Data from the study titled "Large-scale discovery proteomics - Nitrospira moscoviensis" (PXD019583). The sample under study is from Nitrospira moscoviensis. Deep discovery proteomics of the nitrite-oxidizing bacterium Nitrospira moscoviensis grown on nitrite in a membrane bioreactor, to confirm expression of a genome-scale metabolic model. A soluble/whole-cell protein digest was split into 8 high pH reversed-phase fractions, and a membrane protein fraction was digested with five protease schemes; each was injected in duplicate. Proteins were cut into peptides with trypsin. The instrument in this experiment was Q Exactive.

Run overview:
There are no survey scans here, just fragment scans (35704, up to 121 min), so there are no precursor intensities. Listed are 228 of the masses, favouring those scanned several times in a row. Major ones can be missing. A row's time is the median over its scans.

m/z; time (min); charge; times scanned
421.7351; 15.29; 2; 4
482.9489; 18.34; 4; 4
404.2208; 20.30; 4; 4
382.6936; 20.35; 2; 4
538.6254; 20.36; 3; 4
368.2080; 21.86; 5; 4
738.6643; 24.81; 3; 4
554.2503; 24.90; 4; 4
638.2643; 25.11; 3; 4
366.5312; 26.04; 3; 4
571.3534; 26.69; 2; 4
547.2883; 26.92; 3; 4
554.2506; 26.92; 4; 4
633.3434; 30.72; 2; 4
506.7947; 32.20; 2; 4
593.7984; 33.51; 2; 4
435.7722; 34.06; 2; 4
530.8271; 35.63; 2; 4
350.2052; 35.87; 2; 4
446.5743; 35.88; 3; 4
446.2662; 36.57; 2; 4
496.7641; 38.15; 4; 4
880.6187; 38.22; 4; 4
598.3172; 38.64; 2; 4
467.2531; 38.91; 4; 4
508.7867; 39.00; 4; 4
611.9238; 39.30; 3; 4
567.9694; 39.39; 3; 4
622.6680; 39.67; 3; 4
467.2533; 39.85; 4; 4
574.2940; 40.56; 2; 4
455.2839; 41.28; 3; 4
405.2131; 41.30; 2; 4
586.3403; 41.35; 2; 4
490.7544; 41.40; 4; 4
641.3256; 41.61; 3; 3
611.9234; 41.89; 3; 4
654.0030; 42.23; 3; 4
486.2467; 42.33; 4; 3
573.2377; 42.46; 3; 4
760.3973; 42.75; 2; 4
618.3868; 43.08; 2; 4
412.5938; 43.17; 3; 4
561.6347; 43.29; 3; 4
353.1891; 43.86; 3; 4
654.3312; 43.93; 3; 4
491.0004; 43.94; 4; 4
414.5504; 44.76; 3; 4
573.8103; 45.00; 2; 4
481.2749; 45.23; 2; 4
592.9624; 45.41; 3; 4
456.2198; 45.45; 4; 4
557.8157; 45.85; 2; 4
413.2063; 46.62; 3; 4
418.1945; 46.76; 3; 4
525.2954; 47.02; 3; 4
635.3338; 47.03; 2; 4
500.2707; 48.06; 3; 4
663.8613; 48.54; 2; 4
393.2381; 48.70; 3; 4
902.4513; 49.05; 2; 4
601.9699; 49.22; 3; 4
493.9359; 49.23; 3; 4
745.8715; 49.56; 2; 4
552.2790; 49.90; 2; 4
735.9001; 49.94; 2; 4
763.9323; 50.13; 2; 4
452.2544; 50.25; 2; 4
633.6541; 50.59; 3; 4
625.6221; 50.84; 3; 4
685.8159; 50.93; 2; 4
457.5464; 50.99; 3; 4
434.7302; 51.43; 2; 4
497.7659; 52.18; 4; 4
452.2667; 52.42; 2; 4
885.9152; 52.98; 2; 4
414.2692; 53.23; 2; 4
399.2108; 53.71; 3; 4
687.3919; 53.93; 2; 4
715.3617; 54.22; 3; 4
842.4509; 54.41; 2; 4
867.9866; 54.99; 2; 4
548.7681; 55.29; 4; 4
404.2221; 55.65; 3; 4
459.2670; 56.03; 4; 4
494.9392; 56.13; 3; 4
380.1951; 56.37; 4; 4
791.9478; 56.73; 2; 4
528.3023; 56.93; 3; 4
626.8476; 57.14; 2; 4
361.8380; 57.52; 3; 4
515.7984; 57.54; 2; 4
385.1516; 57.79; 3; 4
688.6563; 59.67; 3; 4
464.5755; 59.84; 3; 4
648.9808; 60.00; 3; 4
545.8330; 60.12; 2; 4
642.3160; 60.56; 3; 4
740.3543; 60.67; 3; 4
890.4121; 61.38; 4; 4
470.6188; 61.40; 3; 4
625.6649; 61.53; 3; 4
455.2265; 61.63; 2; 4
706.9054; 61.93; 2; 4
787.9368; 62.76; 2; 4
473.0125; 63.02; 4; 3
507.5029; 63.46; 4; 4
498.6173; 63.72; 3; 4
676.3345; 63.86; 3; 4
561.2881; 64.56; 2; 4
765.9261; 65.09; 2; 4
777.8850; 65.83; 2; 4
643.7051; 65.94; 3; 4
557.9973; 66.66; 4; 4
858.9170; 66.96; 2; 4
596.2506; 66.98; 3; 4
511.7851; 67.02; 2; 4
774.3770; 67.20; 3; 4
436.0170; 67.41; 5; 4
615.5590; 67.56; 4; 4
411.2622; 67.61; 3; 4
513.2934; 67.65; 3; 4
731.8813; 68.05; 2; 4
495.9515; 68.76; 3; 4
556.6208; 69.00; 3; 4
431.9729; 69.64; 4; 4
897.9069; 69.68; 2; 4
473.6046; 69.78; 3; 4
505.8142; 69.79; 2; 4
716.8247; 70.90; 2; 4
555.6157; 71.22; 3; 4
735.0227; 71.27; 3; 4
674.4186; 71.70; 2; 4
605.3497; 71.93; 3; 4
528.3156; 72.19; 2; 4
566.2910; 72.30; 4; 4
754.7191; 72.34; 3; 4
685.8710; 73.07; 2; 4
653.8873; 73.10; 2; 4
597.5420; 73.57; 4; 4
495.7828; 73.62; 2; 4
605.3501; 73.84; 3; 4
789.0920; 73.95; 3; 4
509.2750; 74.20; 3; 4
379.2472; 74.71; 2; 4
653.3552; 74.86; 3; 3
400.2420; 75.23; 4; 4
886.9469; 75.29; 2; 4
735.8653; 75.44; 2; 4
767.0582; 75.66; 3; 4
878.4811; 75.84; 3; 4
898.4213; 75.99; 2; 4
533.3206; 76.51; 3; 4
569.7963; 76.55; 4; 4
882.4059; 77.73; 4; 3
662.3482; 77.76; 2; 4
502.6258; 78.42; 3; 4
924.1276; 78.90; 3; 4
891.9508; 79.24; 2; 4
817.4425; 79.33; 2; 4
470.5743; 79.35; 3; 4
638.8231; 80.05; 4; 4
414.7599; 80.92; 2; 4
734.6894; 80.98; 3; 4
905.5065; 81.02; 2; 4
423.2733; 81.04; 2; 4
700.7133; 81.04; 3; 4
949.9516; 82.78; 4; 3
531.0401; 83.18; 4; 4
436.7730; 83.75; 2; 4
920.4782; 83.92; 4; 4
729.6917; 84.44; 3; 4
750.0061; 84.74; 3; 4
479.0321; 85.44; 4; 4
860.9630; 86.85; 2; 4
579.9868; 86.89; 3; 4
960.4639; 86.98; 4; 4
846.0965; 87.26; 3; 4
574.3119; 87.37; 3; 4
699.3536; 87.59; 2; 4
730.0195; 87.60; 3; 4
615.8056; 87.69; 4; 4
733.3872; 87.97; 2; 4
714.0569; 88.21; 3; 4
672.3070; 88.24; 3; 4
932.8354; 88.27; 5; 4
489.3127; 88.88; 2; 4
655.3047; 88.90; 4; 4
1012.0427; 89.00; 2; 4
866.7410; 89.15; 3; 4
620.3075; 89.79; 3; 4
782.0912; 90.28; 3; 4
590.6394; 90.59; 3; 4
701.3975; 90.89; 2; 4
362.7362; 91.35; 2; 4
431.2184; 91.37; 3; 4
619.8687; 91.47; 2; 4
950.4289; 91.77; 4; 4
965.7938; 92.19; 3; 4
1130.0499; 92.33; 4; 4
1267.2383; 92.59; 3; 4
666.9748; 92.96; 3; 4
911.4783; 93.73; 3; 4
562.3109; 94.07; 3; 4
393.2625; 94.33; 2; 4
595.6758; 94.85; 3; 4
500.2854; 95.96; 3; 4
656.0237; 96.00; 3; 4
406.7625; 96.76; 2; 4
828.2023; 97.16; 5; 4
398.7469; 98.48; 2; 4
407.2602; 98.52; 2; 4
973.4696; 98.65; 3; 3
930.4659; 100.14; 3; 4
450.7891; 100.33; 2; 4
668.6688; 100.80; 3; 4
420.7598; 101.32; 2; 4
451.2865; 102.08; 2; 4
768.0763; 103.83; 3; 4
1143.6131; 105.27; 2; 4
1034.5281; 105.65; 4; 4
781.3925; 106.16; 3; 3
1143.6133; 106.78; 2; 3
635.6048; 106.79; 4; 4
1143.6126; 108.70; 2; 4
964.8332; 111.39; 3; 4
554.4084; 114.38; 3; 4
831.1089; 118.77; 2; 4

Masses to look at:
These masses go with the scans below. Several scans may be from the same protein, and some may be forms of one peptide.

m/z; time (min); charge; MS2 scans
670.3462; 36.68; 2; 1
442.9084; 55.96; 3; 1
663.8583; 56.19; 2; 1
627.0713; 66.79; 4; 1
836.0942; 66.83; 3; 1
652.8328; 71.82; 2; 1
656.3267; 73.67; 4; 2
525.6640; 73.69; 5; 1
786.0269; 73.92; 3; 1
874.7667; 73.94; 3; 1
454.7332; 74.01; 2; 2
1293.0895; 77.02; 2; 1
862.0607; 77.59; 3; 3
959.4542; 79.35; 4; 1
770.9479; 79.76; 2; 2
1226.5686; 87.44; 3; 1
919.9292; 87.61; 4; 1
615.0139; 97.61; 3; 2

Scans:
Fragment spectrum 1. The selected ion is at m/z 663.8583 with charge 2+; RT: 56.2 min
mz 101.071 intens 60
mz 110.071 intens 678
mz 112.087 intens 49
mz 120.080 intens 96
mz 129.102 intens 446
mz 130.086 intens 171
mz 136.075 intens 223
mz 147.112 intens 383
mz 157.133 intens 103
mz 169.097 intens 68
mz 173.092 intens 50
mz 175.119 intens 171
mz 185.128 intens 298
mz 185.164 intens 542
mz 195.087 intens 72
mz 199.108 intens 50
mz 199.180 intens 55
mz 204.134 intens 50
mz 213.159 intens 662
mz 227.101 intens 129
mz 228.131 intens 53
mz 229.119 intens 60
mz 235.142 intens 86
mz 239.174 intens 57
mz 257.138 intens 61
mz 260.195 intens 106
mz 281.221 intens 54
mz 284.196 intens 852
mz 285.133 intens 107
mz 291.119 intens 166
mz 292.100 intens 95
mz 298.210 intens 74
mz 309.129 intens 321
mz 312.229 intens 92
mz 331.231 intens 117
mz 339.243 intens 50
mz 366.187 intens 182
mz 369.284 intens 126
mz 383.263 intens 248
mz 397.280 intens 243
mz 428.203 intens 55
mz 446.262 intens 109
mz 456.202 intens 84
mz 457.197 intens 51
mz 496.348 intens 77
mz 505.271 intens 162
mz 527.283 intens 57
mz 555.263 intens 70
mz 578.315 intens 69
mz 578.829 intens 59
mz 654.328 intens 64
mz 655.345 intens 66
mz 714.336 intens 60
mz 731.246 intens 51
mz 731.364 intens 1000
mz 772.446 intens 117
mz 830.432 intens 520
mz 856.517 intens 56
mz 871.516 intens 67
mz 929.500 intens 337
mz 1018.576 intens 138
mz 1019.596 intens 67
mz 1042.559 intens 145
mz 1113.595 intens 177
Top candidate: NGHFVVNLDALK (99%)
Protein: dTDP-glucose 4,6-dehydratase (rmlB, A0A0K2GGY4)
Fragment assignments:
110.071	Imm-H
120.080	Imm-F
129.102	y1-18
130.086	y1-17
147.112	y1
260.195	y2
291.119	b3-18
292.100	b3-17
309.129	b3
331.231	y3
428.203	a4
446.262	y4
456.202	b4
555.263	b5
578.315	y10^2+
654.328	b6
655.345	precursor-17^2+
772.446	y7
871.516	y8
1018.576	y9
Further peaks fit a co-eluting peptide: LVALVVPEASATR (2+), giving y1 175.119, b2 213.159, b3 284.196, b4 397.280, b5 496.348, y5 505.271, y7 731.364, y8 830.432, y9 929.500

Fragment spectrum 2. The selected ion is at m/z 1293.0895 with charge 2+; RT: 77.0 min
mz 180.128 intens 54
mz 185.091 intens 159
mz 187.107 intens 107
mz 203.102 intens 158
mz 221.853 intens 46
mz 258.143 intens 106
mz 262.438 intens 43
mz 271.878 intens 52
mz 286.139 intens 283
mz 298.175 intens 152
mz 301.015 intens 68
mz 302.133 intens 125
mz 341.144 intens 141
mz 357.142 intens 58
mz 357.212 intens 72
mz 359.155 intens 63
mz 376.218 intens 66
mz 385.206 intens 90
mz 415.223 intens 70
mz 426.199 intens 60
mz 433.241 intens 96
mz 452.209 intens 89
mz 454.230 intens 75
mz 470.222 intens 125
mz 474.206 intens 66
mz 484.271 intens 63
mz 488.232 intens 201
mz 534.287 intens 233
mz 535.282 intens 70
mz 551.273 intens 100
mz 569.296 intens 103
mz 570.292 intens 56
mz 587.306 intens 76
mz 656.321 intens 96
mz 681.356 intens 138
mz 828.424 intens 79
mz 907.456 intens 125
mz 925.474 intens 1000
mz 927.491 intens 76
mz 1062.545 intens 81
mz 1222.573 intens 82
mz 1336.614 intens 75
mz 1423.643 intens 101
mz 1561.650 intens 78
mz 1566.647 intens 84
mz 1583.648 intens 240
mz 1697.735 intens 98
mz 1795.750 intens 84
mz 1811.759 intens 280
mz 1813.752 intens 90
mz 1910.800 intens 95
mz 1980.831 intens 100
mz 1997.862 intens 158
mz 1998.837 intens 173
Top candidate: TTIGDVSVDIC(+57.02)SNC(+57.02)HPFFTGTQK at M+1 (99%)
Protein: Large ribosomal subunit protein bL31 (rpmE, A0A0K2G8I7)
Fragment assignments:
185.091	b2-18
187.107	int VS
203.102	b2
258.143	y2-17
286.139	int IGD
298.175	b3-18
302.133	int DVS
359.155	int GDVS
376.218	y3
385.206	int IGDV
415.223	y4-18
433.241	y4
470.222	b5-18
488.232	b5
534.287	y5
569.296	b6-18
587.306	b6
656.321	b7-18
681.356	y6
828.424	y7
907.456	y8-18
925.474	y8
1062.545	y9
1222.573	y10
1336.614	y11
1423.643	y12
1566.647	y13-17
1583.648	y13
1811.759	y15
1980.831	y17-17
1997.862	y17

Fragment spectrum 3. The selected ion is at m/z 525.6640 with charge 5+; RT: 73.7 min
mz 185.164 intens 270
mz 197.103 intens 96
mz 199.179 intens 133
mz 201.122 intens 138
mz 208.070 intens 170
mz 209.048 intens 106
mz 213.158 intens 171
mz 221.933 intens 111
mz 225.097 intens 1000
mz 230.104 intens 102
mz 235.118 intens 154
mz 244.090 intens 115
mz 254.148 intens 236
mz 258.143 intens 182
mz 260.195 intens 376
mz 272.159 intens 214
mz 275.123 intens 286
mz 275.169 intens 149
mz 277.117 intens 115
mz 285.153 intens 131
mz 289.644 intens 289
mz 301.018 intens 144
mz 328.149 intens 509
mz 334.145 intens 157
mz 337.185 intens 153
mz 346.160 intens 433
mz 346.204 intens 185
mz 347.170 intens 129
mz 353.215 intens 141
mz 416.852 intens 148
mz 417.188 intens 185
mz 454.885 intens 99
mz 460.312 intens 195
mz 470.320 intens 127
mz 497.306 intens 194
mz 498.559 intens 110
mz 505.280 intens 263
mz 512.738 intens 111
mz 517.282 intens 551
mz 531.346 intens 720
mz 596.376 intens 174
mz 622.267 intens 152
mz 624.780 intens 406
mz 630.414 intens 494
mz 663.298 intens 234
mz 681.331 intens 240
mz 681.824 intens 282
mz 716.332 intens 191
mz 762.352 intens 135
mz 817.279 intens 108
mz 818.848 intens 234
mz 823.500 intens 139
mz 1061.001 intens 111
Top candidate: SHPHYVFAHGDIC(+57.02)DQNLVASLLK at M+3 (90%)
Protein: dTDP-glucose 4,6-dehydratase (rmlB, A0A0K2GGY4)
Fragment assignments:
197.103	a2
225.097	b2
230.104	b4^2+
254.148	int ASL-18
258.143	int VAS
260.195	y2
272.159	int ASL
416.852	b11^3+
417.188	b11^3+ iso1
460.312	y4
531.346	y5
622.267	b5
624.780	b11^2+
630.414	y6
818.848	b14^2+

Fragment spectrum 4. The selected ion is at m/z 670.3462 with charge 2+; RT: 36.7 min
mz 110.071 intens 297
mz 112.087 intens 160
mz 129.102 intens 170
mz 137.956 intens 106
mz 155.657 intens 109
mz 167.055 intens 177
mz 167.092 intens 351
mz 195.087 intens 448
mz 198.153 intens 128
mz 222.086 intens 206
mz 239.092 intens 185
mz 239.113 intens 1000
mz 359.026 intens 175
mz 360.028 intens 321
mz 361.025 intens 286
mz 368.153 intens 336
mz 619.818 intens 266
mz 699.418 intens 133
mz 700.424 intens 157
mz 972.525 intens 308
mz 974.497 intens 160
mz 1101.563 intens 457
Top candidate: THESWWRPIK (90%)
Protein: dTDP-glucose 4,6-dehydratase (rmlB, A0A0K2GGY4)
Fragment assignments:
110.071	Imm-H
112.087	Imm-R-17
129.102	y1-18
239.113	b2
368.153	b3
619.818	y9^2+
699.418	y5
972.525	y7
1101.563	y8

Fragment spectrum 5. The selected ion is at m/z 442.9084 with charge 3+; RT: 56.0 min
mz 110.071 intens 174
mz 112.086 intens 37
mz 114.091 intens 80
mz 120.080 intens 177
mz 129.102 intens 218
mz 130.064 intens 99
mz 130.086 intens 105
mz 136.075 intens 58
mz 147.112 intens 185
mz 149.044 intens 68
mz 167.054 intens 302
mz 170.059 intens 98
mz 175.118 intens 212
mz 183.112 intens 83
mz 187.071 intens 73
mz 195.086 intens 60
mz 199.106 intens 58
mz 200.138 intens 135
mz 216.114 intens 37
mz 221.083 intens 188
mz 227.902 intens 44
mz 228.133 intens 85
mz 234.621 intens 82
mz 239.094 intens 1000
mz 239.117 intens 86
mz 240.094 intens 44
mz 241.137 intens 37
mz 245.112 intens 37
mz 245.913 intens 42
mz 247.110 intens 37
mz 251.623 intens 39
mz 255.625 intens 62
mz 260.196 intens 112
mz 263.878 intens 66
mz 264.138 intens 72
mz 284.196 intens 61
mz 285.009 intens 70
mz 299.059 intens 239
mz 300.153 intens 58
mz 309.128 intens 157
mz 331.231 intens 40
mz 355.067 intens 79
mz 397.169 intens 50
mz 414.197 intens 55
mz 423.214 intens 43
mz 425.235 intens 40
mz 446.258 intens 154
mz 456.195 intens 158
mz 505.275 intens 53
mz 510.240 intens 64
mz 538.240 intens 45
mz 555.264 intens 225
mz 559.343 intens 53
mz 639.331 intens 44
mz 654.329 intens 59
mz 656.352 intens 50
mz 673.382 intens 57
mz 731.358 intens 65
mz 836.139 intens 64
The same neutral mass as scan 1, in a different charge state and at about the same time. The peaks in common include that scan's b3, b4, b5, b6, y1, y2, y3 and y4.
Top candidate: NGHFVVNLDALK (99%)
Protein: dTDP-glucose 4,6-dehydratase (rmlB, A0A0K2GGY4)
Fragment assignments:
110.071	Imm-H
120.080	Imm-F
129.102	y1-18
130.086	y1-17
147.112	y1
260.196	y2
300.153	int LDA
309.128	b3
331.231	y3
414.197	int NLDA
446.258	y4
456.195	b4
538.240	b5-17
555.264	b5
559.343	y5
654.329	b6
656.352	y6-17
673.382	y6

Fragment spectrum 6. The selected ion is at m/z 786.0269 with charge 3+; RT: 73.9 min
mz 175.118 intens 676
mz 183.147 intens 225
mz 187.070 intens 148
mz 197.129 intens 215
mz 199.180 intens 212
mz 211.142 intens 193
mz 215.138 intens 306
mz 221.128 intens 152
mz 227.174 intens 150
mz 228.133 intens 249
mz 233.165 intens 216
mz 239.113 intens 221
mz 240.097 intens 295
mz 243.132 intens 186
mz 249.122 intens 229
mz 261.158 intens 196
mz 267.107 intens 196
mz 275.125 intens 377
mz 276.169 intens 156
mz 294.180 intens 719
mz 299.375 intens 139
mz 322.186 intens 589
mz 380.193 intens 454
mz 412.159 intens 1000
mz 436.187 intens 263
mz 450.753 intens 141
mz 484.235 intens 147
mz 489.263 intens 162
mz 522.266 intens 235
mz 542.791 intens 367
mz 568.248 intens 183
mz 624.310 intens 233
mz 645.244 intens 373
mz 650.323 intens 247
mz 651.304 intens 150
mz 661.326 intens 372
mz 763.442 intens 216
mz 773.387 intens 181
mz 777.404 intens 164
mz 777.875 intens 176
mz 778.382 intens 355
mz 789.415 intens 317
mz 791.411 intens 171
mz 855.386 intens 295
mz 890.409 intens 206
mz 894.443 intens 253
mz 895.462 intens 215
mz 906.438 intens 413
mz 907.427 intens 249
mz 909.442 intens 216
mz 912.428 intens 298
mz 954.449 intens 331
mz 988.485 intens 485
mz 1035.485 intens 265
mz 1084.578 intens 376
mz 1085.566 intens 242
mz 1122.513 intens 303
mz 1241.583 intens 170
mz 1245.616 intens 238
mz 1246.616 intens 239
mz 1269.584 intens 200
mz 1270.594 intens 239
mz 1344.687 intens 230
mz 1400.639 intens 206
Top candidate: FC(+57.02)HAEPLVMFSEQQQAEFR at M+2 (99%)
Protein: DUF2024 domain-containing protein (NITMOv2_1991, A0A0K2GBU1)
Fragment assignments:
175.118	y1
322.186	y2
522.266	y4
645.244	b5
650.323	y5
778.382	y6
855.386	b7
906.438	y7
954.449	b8
1035.485	y8
1122.513	y9
1269.584	y10
1270.594	y10 iso1

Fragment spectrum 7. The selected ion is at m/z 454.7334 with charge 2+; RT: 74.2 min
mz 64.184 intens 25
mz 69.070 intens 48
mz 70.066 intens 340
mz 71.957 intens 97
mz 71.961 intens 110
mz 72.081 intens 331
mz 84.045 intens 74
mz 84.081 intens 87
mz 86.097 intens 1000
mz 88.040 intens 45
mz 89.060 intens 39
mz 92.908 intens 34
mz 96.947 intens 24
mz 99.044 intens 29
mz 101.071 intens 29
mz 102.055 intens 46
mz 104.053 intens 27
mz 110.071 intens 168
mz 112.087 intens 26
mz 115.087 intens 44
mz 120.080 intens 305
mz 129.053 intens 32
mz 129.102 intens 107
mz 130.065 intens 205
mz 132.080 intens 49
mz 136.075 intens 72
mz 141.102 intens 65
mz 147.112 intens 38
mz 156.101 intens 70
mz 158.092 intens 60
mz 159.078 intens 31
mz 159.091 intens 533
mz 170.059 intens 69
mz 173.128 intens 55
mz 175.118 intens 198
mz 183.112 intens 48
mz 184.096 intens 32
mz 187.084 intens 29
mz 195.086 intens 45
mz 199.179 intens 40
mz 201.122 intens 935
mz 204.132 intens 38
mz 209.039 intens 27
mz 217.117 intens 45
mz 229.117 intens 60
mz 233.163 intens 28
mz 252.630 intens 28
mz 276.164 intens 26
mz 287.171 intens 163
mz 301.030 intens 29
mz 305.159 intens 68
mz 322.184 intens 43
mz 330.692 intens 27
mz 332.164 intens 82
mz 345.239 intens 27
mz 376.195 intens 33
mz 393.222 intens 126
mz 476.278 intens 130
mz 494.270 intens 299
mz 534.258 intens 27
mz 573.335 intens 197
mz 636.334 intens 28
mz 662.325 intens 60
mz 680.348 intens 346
Top candidate: DIWTAFR (99%)
Protein: Type-2 restriction enzyme PaeR7I (paeR7IR, A0A0K2GCR1)
Fragment assignments:
86.097	Imm-L/I
88.040	a1
112.087	Imm-R-17
120.080	Imm-F
158.092	y1-17
159.091	Imm-W
175.118	y1
201.122	a2
229.117	b2
305.159	y2-17
322.184	y2
332.164	y5-17^2+
376.195	y3-17
393.222	y3
494.270	y4
680.348	y5

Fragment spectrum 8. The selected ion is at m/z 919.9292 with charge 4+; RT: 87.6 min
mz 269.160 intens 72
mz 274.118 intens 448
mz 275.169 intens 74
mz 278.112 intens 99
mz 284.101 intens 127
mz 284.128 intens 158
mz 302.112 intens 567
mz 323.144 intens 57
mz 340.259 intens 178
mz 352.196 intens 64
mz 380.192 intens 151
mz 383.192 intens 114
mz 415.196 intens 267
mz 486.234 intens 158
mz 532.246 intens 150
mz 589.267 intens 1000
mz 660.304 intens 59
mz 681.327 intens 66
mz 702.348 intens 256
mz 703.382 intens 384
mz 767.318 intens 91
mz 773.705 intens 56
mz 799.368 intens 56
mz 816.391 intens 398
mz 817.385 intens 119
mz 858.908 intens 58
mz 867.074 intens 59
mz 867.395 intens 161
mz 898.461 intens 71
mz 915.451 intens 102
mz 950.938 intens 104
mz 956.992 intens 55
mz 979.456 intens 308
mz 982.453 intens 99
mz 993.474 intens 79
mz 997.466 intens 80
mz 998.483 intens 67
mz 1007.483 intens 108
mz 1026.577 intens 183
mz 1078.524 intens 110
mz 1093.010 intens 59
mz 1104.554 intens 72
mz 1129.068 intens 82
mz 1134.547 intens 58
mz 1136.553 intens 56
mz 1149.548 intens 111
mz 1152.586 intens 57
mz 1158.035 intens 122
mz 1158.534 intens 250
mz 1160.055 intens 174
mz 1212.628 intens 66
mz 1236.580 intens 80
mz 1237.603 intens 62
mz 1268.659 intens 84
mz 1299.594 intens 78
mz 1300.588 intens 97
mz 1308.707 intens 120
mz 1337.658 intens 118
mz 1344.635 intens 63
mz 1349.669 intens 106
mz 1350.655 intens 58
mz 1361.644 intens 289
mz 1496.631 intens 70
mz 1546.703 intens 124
Top candidate: DWLAVEDHC(+57.02)AGIEHVFLHGQPGEVYNIGGGNER at M+1 (90%)
Protein: dTDP-glucose 4,6-dehydratase (rmlB, A0A0K2GGY4)
Fragment assignments:
274.118	a2
278.112	int YN
284.101	b2-18
302.112	b2
323.144	int HGQ
380.192	int IEH
383.192	int PGEV
415.196	b3
486.234	b4
532.246	y5
589.267	y6
681.327	y13^2+
702.348	y7
799.368	y8-17
816.391	y8
979.456	y9
1078.524	y10
1158.035	b20^2+
1158.534	b20^2+ iso1
1299.594	b23^2+
1361.644	y13
1496.631	b13

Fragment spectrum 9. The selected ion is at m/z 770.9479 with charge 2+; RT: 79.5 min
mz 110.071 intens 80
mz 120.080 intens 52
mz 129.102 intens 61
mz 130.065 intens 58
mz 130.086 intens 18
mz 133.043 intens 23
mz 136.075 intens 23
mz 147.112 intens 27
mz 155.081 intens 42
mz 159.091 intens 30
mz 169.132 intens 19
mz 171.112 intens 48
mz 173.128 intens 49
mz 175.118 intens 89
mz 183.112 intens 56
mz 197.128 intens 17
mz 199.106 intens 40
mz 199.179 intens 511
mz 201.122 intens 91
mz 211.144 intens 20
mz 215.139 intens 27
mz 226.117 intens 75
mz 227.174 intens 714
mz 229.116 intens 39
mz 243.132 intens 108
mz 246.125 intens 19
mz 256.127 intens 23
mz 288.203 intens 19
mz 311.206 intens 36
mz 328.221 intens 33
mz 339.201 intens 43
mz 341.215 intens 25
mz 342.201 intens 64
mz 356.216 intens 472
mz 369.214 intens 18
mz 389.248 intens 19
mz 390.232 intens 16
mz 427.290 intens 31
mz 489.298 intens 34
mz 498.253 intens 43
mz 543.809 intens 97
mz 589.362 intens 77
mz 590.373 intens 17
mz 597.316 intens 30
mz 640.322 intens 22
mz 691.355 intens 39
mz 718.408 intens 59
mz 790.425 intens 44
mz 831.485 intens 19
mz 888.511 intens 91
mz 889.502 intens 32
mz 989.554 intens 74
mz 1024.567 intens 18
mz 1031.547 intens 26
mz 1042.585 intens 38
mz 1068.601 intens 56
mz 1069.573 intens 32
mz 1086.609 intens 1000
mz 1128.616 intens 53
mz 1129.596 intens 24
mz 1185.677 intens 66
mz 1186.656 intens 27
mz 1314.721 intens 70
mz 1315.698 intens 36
Top candidate: ILEVPTGLEVTTLR (99%)
Protein: Uncharacterized protein (NITMOv2_3875, A0A0K2GI12)
Fragment assignments:
169.132	int VP-28
171.112	int GL
173.128	int VT-28
175.118	y1
183.112	int VT-18
197.128	int VP
199.106	int PT
199.179	a2
201.122	int VT
215.139	int TL
227.174	b2
229.116	int EV
243.132	int LE
256.127	int PTG
288.203	y2
328.221	a3
342.201	int LEV
356.216	b3
369.214	int PTGL
389.248	y3
498.253	int PTGLE
543.809	y10^2+
589.362	y5
718.408	y6
831.485	y7
888.511	y8
989.554	y9
1068.601	y10-18
1069.573	y10-17
1086.609	y10
1185.677	y11
1314.721	y12

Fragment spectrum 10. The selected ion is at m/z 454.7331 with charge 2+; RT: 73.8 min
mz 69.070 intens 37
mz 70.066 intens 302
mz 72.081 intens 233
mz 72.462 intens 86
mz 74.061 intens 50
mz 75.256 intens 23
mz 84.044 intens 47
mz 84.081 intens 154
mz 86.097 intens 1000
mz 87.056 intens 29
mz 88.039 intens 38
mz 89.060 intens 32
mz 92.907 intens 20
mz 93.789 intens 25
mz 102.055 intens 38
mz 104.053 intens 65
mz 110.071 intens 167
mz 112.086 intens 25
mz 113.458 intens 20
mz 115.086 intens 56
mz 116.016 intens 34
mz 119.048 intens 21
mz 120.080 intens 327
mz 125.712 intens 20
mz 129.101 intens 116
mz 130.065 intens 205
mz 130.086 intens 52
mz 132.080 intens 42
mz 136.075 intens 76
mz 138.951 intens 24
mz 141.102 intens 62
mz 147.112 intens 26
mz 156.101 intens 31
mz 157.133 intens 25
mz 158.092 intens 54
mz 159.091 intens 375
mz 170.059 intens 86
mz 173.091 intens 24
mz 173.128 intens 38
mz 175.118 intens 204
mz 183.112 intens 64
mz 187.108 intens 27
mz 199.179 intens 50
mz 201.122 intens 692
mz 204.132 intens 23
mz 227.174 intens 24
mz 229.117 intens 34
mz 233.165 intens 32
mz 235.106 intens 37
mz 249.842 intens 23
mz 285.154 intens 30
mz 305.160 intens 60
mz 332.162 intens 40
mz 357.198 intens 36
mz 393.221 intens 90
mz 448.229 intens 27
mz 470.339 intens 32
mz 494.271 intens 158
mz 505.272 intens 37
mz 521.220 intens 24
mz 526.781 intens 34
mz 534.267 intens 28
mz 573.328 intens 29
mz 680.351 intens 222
The same precursor as scan 7 and at about the same time. The peaks in common include that scan's b2, y1, y3, y4 and y5.
Top candidate: DIWTAFR (85%)
Protein: Type-2 restriction enzyme PaeR7I (paeR7IR, A0A0K2GCR1)
Fragment assignments:
74.061	Imm-T
86.097	Imm-L/I
88.039	a1
112.086	Imm-R-17
120.080	Imm-F
158.092	y1-17
159.091	Imm-W
173.091	int TA
175.118	y1
201.122	a2
229.117	b2
305.160	y2-17
332.162	y5-17^2+
393.221	y3
494.271	y4
680.351	y5

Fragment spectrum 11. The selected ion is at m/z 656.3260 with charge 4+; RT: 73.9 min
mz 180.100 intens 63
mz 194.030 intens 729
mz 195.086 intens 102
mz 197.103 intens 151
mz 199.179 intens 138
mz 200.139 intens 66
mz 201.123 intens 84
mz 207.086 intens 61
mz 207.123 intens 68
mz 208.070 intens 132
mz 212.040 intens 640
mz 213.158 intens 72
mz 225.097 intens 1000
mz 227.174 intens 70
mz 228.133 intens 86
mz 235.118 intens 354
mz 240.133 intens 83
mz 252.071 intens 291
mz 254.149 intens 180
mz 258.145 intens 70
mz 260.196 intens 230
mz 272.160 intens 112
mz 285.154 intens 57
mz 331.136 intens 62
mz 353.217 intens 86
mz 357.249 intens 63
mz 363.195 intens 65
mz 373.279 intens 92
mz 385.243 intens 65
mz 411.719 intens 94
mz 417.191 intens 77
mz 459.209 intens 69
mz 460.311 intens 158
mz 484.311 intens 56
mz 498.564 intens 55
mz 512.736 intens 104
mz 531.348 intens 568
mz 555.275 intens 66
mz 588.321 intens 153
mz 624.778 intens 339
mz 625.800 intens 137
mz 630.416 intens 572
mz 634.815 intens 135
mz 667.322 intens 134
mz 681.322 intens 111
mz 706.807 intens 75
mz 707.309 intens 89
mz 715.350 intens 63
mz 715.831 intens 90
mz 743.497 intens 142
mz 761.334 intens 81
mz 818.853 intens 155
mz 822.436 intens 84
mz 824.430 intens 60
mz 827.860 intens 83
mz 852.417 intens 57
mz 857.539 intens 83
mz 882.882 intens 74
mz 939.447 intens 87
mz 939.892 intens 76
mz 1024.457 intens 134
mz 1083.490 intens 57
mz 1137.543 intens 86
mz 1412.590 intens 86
Top candidate: SHPHYVFAHGDIC(+57.02)DQNLVASLLK at M+1 (99%)
Protein: dTDP-glucose 4,6-dehydratase (rmlB, A0A0K2GGY4)
Fragment assignments:
195.086	int HG
197.103	a2
199.179	int LL-28
200.139	int NL-28
201.123	int SL
207.086	b2-18
207.123	int HP-28
213.158	int LV
225.097	b2
227.174	int LL
228.133	int NL
235.118	int HP
240.133	int VAS-18
254.149	int ASL-18
258.145	int VAS
260.196	y2
272.160	int ASL
373.279	y3
385.243	int ASLL
459.209	b4
460.311	y4
531.348	y5
624.778	b11^2+
630.416	y6
681.322	b12^2+
715.350	int PHYVFA
743.497	y7
761.334	b13^2+
818.853	b14^2+
857.539	y8
882.882	b15^2+
939.447	b8
939.892	b16^2+

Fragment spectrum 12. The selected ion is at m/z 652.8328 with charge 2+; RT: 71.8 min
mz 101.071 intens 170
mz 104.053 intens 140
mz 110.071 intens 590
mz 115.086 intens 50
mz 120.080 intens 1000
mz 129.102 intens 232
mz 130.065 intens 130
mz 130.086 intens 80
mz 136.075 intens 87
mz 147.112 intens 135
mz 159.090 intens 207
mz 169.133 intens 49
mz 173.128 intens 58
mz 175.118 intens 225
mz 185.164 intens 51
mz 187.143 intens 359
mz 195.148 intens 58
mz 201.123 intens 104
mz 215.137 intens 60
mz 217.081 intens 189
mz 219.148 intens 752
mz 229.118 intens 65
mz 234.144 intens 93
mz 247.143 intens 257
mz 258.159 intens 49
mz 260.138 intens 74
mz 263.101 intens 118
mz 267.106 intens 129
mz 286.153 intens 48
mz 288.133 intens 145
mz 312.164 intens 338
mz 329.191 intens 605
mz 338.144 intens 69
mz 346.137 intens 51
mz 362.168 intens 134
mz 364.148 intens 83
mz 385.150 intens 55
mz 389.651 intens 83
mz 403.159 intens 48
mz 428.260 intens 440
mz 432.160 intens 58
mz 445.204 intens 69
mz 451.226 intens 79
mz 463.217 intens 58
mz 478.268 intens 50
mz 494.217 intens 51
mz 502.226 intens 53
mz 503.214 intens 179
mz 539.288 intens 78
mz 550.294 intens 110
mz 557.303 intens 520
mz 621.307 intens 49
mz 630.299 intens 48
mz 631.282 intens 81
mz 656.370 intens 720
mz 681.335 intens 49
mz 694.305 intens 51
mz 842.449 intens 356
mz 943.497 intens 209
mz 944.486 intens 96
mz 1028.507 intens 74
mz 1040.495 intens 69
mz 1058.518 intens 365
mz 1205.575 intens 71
Top candidate: VFDTWVEVPGR (99%)
Protein: DUF2024 domain-containing protein (NITMOv2_1991, A0A0K2GBU1)
Fragment assignments:
120.080	Imm-F
159.090	Imm-W
175.118	y1
201.123	int VE-28
217.081	int DT
219.148	a2
229.118	int VE
247.143	b2
258.159	int WV-28
260.138	int TW-28
263.101	int FD
286.153	int WV
288.133	int TW
312.164	y3-17
329.191	y3
346.137	int FDT-18
362.168	b3
364.148	int FDT
385.150	int DTW-18
403.159	int DTW
428.260	y4
445.204	b4-18
463.217	b4
502.226	int DTWV
539.288	y5-18
557.303	y5
631.282	b5-18
656.370	y6
842.449	y7
943.497	y8
1058.518	y9

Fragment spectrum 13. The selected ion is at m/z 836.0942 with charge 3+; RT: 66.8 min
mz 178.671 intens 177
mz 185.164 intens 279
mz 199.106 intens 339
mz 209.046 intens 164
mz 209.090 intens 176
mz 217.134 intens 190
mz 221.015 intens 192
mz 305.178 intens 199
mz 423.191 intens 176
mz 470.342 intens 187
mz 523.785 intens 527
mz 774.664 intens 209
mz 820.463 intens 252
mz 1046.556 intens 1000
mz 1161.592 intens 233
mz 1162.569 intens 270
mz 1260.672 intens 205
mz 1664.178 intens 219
Top candidate: TPVGNKEPFFQVDPEFRGEALK at M+1 (60%)
Protein: Type-2 restriction enzyme PaeR7I (paeR7IR, A0A0K2GCR1), if the peptide is right
Fragment assignments:
199.106	b2
523.785	y9^2+
820.463	y7
1046.556	y9
1161.592	y10
1260.672	y11

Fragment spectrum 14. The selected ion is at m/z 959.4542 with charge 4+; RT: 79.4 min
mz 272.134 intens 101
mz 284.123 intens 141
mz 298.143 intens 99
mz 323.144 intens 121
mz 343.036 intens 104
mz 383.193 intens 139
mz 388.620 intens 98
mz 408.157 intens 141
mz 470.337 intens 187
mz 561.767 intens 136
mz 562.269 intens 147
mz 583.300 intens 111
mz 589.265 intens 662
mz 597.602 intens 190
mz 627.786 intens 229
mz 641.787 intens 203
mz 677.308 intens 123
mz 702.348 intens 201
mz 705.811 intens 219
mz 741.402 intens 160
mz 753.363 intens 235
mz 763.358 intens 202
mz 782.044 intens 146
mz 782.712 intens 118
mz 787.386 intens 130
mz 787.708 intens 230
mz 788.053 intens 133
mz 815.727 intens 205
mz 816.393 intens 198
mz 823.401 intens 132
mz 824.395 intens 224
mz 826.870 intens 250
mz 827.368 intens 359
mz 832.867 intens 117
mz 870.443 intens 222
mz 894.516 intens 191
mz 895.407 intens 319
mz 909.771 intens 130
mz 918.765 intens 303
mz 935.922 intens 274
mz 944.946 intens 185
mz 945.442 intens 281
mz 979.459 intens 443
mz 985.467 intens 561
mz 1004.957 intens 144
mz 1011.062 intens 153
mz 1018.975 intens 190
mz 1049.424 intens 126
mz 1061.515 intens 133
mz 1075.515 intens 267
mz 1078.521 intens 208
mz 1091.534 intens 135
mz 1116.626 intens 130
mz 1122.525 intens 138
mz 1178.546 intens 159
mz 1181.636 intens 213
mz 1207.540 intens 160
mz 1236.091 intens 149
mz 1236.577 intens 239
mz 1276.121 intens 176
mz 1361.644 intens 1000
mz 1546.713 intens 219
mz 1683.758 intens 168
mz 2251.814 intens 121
Top candidate: RDWLAVEDHC(+57.02)AGIEHVFLHGQPGEVYNIGGGNER at M+3 (98%)
Protein: dTDP-glucose 4,6-dehydratase (rmlB, A0A0K2GGY4)
Fragment assignments:
272.134	b2
284.123	int PGE
323.144	int HGQ
383.193	int PGEV
561.767	b9^2+
562.269	b9^2+ iso1
589.265	y6
641.787	b10^2+
677.308	b11^2+
702.348	y7
705.811	b12^2+
741.402	b6
816.393	y8
824.395	b21^3+
826.870	b14^2+
827.368	b14^2+ iso1
870.443	b7
895.407	b15^2+
918.765	b24^3+
935.922	b16-18^2+
944.946	b16^2+
945.442	b16^2+ iso1
979.459	y9
985.467	b8
1061.515	y10-17
1078.521	y10
1122.525	b9
1236.091	b21^2+
1361.644	y13
1546.713	y15
1683.758	y16

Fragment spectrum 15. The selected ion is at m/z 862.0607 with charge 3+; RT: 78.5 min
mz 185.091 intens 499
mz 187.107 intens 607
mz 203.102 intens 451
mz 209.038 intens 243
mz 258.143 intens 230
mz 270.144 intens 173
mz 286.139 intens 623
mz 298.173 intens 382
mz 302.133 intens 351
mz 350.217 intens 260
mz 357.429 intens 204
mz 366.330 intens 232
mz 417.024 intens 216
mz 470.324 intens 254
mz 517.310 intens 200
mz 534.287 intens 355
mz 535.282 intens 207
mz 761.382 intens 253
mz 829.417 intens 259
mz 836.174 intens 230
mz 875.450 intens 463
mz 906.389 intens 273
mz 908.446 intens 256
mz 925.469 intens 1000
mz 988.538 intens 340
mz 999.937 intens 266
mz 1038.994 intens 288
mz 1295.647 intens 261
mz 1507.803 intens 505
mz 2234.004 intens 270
Top candidate: TTIGDVSVDIC(+57.02)SNC(+57.02)HPFFTGTQK (60%)
Protein: Large ribosomal subunit protein bL31 (rpmE, A0A0K2G8I7), if the peptide is right
Fragment assignments:
185.091	b2-18
203.102	b2
258.143	y2-17
286.139	int IGD
298.173	b3-18
302.133	int DVS
534.287	y5
906.389	y15^2+
908.446	y8-17
925.469	y8

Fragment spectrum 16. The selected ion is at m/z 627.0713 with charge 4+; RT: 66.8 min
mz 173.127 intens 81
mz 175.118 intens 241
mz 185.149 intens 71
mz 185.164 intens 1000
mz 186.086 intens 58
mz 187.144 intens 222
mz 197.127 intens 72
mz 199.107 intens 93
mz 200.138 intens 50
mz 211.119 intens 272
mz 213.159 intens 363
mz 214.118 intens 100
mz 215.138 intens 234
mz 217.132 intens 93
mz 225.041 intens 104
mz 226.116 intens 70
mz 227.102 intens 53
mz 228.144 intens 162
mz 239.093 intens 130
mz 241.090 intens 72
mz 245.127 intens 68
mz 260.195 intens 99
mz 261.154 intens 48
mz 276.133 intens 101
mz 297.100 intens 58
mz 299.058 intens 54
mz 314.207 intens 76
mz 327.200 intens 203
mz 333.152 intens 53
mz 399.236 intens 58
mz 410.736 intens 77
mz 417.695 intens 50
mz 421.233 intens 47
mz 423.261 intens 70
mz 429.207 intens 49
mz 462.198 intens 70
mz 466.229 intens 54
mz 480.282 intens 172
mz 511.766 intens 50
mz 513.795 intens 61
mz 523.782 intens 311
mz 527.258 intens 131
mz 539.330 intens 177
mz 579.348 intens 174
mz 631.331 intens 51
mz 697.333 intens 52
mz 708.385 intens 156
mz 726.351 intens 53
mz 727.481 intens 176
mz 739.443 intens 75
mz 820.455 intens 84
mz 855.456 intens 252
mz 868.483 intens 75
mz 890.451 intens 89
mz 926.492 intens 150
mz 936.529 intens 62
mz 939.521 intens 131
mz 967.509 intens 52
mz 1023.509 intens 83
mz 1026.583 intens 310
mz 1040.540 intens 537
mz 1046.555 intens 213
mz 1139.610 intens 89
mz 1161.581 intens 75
Top candidate: TPVGNKEPFFQVDPEFRGEALK (90%)
Protein: Type-2 restriction enzyme PaeR7I (paeR7IR, A0A0K2GCR1)
Fragment assignments:
199.107	b2
260.195	y2
314.207	y3-17
410.736	y7^2+
523.782	y9^2+
820.455	y7
890.451	y15^2+
1023.509	b18^2+
1046.555	y9
1161.581	y10
Further peaks fit a co-eluting peptide: IVNAFEVGYLK (2+), giving b2 213.159, b3 327.200, y4 480.282, y5 579.348, y6 708.385, y7 855.456, y8 926.492, y9 1040.540

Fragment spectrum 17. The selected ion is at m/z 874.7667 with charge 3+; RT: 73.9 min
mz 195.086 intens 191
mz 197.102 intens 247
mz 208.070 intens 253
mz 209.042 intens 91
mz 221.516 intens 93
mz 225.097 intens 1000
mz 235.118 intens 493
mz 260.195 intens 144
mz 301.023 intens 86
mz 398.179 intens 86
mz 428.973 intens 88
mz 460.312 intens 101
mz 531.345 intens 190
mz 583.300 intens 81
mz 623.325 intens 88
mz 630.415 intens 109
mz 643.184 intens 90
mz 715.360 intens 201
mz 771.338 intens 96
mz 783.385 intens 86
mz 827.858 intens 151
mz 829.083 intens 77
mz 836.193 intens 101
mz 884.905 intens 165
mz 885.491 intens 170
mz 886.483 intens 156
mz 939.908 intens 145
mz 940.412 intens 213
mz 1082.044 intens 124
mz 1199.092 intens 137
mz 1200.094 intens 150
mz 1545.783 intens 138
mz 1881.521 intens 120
Top candidate: SHPHYVFAHGDIC(+57.02)DQNLVASLLK at M+1 (90%)
Protein: dTDP-glucose 4,6-dehydratase (rmlB, A0A0K2GGY4)
Fragment assignments:
195.086	int HG
197.102	a2
225.097	b2
235.118	int HP
260.195	y2
398.179	int PHY
460.312	y4
531.345	y5
630.415	y6
939.908	b16^2+
940.412	b16^2+ iso1
1082.044	y19^2+
1199.092	y21^2+
1545.783	y14

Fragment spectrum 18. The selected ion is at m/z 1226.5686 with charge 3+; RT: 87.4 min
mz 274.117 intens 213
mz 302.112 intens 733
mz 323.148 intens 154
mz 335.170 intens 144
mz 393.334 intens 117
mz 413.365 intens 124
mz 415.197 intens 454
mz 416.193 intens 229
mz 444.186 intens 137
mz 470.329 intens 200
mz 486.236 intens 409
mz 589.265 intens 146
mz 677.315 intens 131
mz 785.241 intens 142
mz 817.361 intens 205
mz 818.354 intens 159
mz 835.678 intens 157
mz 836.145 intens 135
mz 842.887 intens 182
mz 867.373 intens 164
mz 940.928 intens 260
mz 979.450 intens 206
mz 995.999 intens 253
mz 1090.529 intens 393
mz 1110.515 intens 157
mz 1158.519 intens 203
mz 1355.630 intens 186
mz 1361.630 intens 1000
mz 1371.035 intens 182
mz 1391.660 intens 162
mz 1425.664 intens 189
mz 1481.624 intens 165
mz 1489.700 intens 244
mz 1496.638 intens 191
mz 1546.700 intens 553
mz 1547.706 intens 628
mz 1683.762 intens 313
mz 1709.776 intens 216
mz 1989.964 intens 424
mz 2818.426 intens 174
Top candidate: DWLAVEDHC(+57.02)AGIEHVFLHGQPGEVYNIGGGNER at M+2 (90%)
Protein: dTDP-glucose 4,6-dehydratase (rmlB, A0A0K2GGY4)
Fragment assignments:
274.117	a2
302.112	b2
415.197	b3
486.236	b4
589.265	y6
817.361	b14^2+
979.450	y9
1090.529	y20^2+
1355.630	y25^2+
1361.630	y13
1489.700	y14
1496.638	b13
1546.700	y15
1547.706	y15 iso1
1683.762	y16

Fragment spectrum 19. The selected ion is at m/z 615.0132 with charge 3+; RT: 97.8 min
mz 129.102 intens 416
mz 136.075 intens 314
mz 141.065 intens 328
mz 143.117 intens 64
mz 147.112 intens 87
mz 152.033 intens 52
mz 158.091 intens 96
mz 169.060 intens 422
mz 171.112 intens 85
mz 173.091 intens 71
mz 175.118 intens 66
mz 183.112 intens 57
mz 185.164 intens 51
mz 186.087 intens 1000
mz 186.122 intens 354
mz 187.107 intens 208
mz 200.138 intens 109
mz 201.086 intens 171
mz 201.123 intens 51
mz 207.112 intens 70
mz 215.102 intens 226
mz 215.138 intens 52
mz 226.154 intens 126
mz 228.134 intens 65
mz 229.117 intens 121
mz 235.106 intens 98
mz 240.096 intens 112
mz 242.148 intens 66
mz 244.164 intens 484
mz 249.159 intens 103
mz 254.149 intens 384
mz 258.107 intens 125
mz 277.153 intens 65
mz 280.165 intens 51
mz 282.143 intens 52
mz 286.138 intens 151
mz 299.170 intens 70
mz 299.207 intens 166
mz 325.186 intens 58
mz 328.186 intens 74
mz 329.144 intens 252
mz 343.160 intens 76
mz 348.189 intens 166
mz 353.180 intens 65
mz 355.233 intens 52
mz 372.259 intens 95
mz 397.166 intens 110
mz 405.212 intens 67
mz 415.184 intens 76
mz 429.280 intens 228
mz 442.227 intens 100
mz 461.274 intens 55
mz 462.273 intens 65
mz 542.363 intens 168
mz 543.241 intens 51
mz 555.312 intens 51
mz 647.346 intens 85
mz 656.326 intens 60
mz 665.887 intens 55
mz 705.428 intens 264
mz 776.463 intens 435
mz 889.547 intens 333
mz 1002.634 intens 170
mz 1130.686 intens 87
Top candidate: ANIDVAEQLLAYLGKPK (99%)
Protein: dTDP-glucose 4,6-dehydratase (rmlB, A0A0K2GGY4)
Fragment assignments:
129.102	y1-18
136.075	Imm-Y
143.117	int VA-28
147.112	y1
158.091	a2
169.060	b2-17
171.112	int VA
173.091	int AE-28
186.087	b2
186.122	int GK
187.107	int DV-28
200.138	int NI-28
201.086	int AE
201.123	int ID-28
207.112	int AY-28
215.102	int DV
226.154	y2-18
228.134	int NI
229.117	int ID
235.106	int AY
240.096	int EQ-18
242.148	int QL
244.164	y2
249.159	int YL-28
258.107	int EQ
277.153	int YL
282.143	b3-17
286.138	int DVA
299.170	b3
299.207	int LGK
328.186	int IDV
329.144	int AEQ
343.160	int NID
348.189	int LAY
355.233	y3-17
372.259	y3
397.166	b4-17
405.212	int AYLG
429.280	y4
442.227	int NIDV
461.274	int LLAY
542.363	y5
665.887	y12^2+
705.428	y6
776.463	y7
889.547	y8
1002.634	y9
1130.686	y10

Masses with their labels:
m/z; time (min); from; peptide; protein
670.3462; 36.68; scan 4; THESWWRPIK; rmlB
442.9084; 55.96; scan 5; NGHFVVNLDALK; rmlB
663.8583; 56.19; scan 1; NGHFVVNLDALK; rmlB
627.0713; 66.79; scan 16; TPVGNKEPFFQVDPEFRGEALK; paeR7IR
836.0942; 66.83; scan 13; TPVGNKEPFFQVDPEFRGEALK at M+1 (uncertain); paeR7IR, if the peptide is right
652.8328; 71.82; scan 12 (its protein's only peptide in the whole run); VFDTWVEVPGR; DUF2024 domain-containing protein (A0A0K2GBU1) (rests on one peptide)
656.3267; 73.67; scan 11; SHPHYVFAHGDIC(+57.02)DQNLVASLLK at M+1; rmlB
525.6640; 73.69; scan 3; SHPHYVFAHGDIC(+57.02)DQNLVASLLK at M+3; rmlB
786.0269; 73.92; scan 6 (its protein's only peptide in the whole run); FC(+57.02)HAEPLVMFSEQQQAEFR at M+2; DUF2024 domain-containing protein (A0A0K2GBU1) (rests on one peptide)
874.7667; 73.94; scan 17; SHPHYVFAHGDIC(+57.02)DQNLVASLLK at M+1; rmlB
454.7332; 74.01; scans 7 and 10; DIWTAFR; paeR7IR
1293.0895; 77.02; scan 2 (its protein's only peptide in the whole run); TTIGDVSVDIC(+57.02)SNC(+57.02)HPFFTGTQK at M+1; rpmE (rests on one peptide)
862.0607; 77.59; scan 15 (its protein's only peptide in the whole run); TTIGDVSVDIC(+57.02)SNC(+57.02)HPFFTGTQK (uncertain); rpmE, if the peptide is right (rests on one peptide)
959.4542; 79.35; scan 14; RDWLAVEDHC(+57.02)AGIEHVFLHGQPGEVYNIGGGNER at M+3; rmlB
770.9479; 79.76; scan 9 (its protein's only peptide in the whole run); ILEVPTGLEVTTLR; Uncharacterized protein (A0A0K2GI12) (rests on one peptide)
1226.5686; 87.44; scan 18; DWLAVEDHC(+57.02)AGIEHVFLHGQPGEVYNIGGGNER at M+2; rmlB
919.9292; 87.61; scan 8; DWLAVEDHC(+57.02)AGIEHVFLHGQPGEVYNIGGGNER at M+1; rmlB
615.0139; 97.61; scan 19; ANIDVAEQLLAYLGKPK; rmlB

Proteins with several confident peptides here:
- Scans 1, 3, 4, 5, 8, 11, 14, 17, 18 and 19: 6 peptides of dTDP-glucose 4,6-dehydratase (rmlB, A0A0K2GGY4). These scans cover residues 23-34, 47-69, 211-261 and 308-317 of its 341 residues.
- Scans 6 and 12: 2 peptides of DUF2024 domain-containing protein (NITMOv2_1991, A0A0K2GBU1). These scans cover residues 6-16 and 55-73 of its 84 residues.
- Scans 7, 10 and 16: 2 peptides of Type-2 restriction enzyme PaeR7I (paeR7IR, A0A0K2GCR1). These scans cover residues 125-131 and 157-178 of its 252 residues. Scan 13 may belong here too.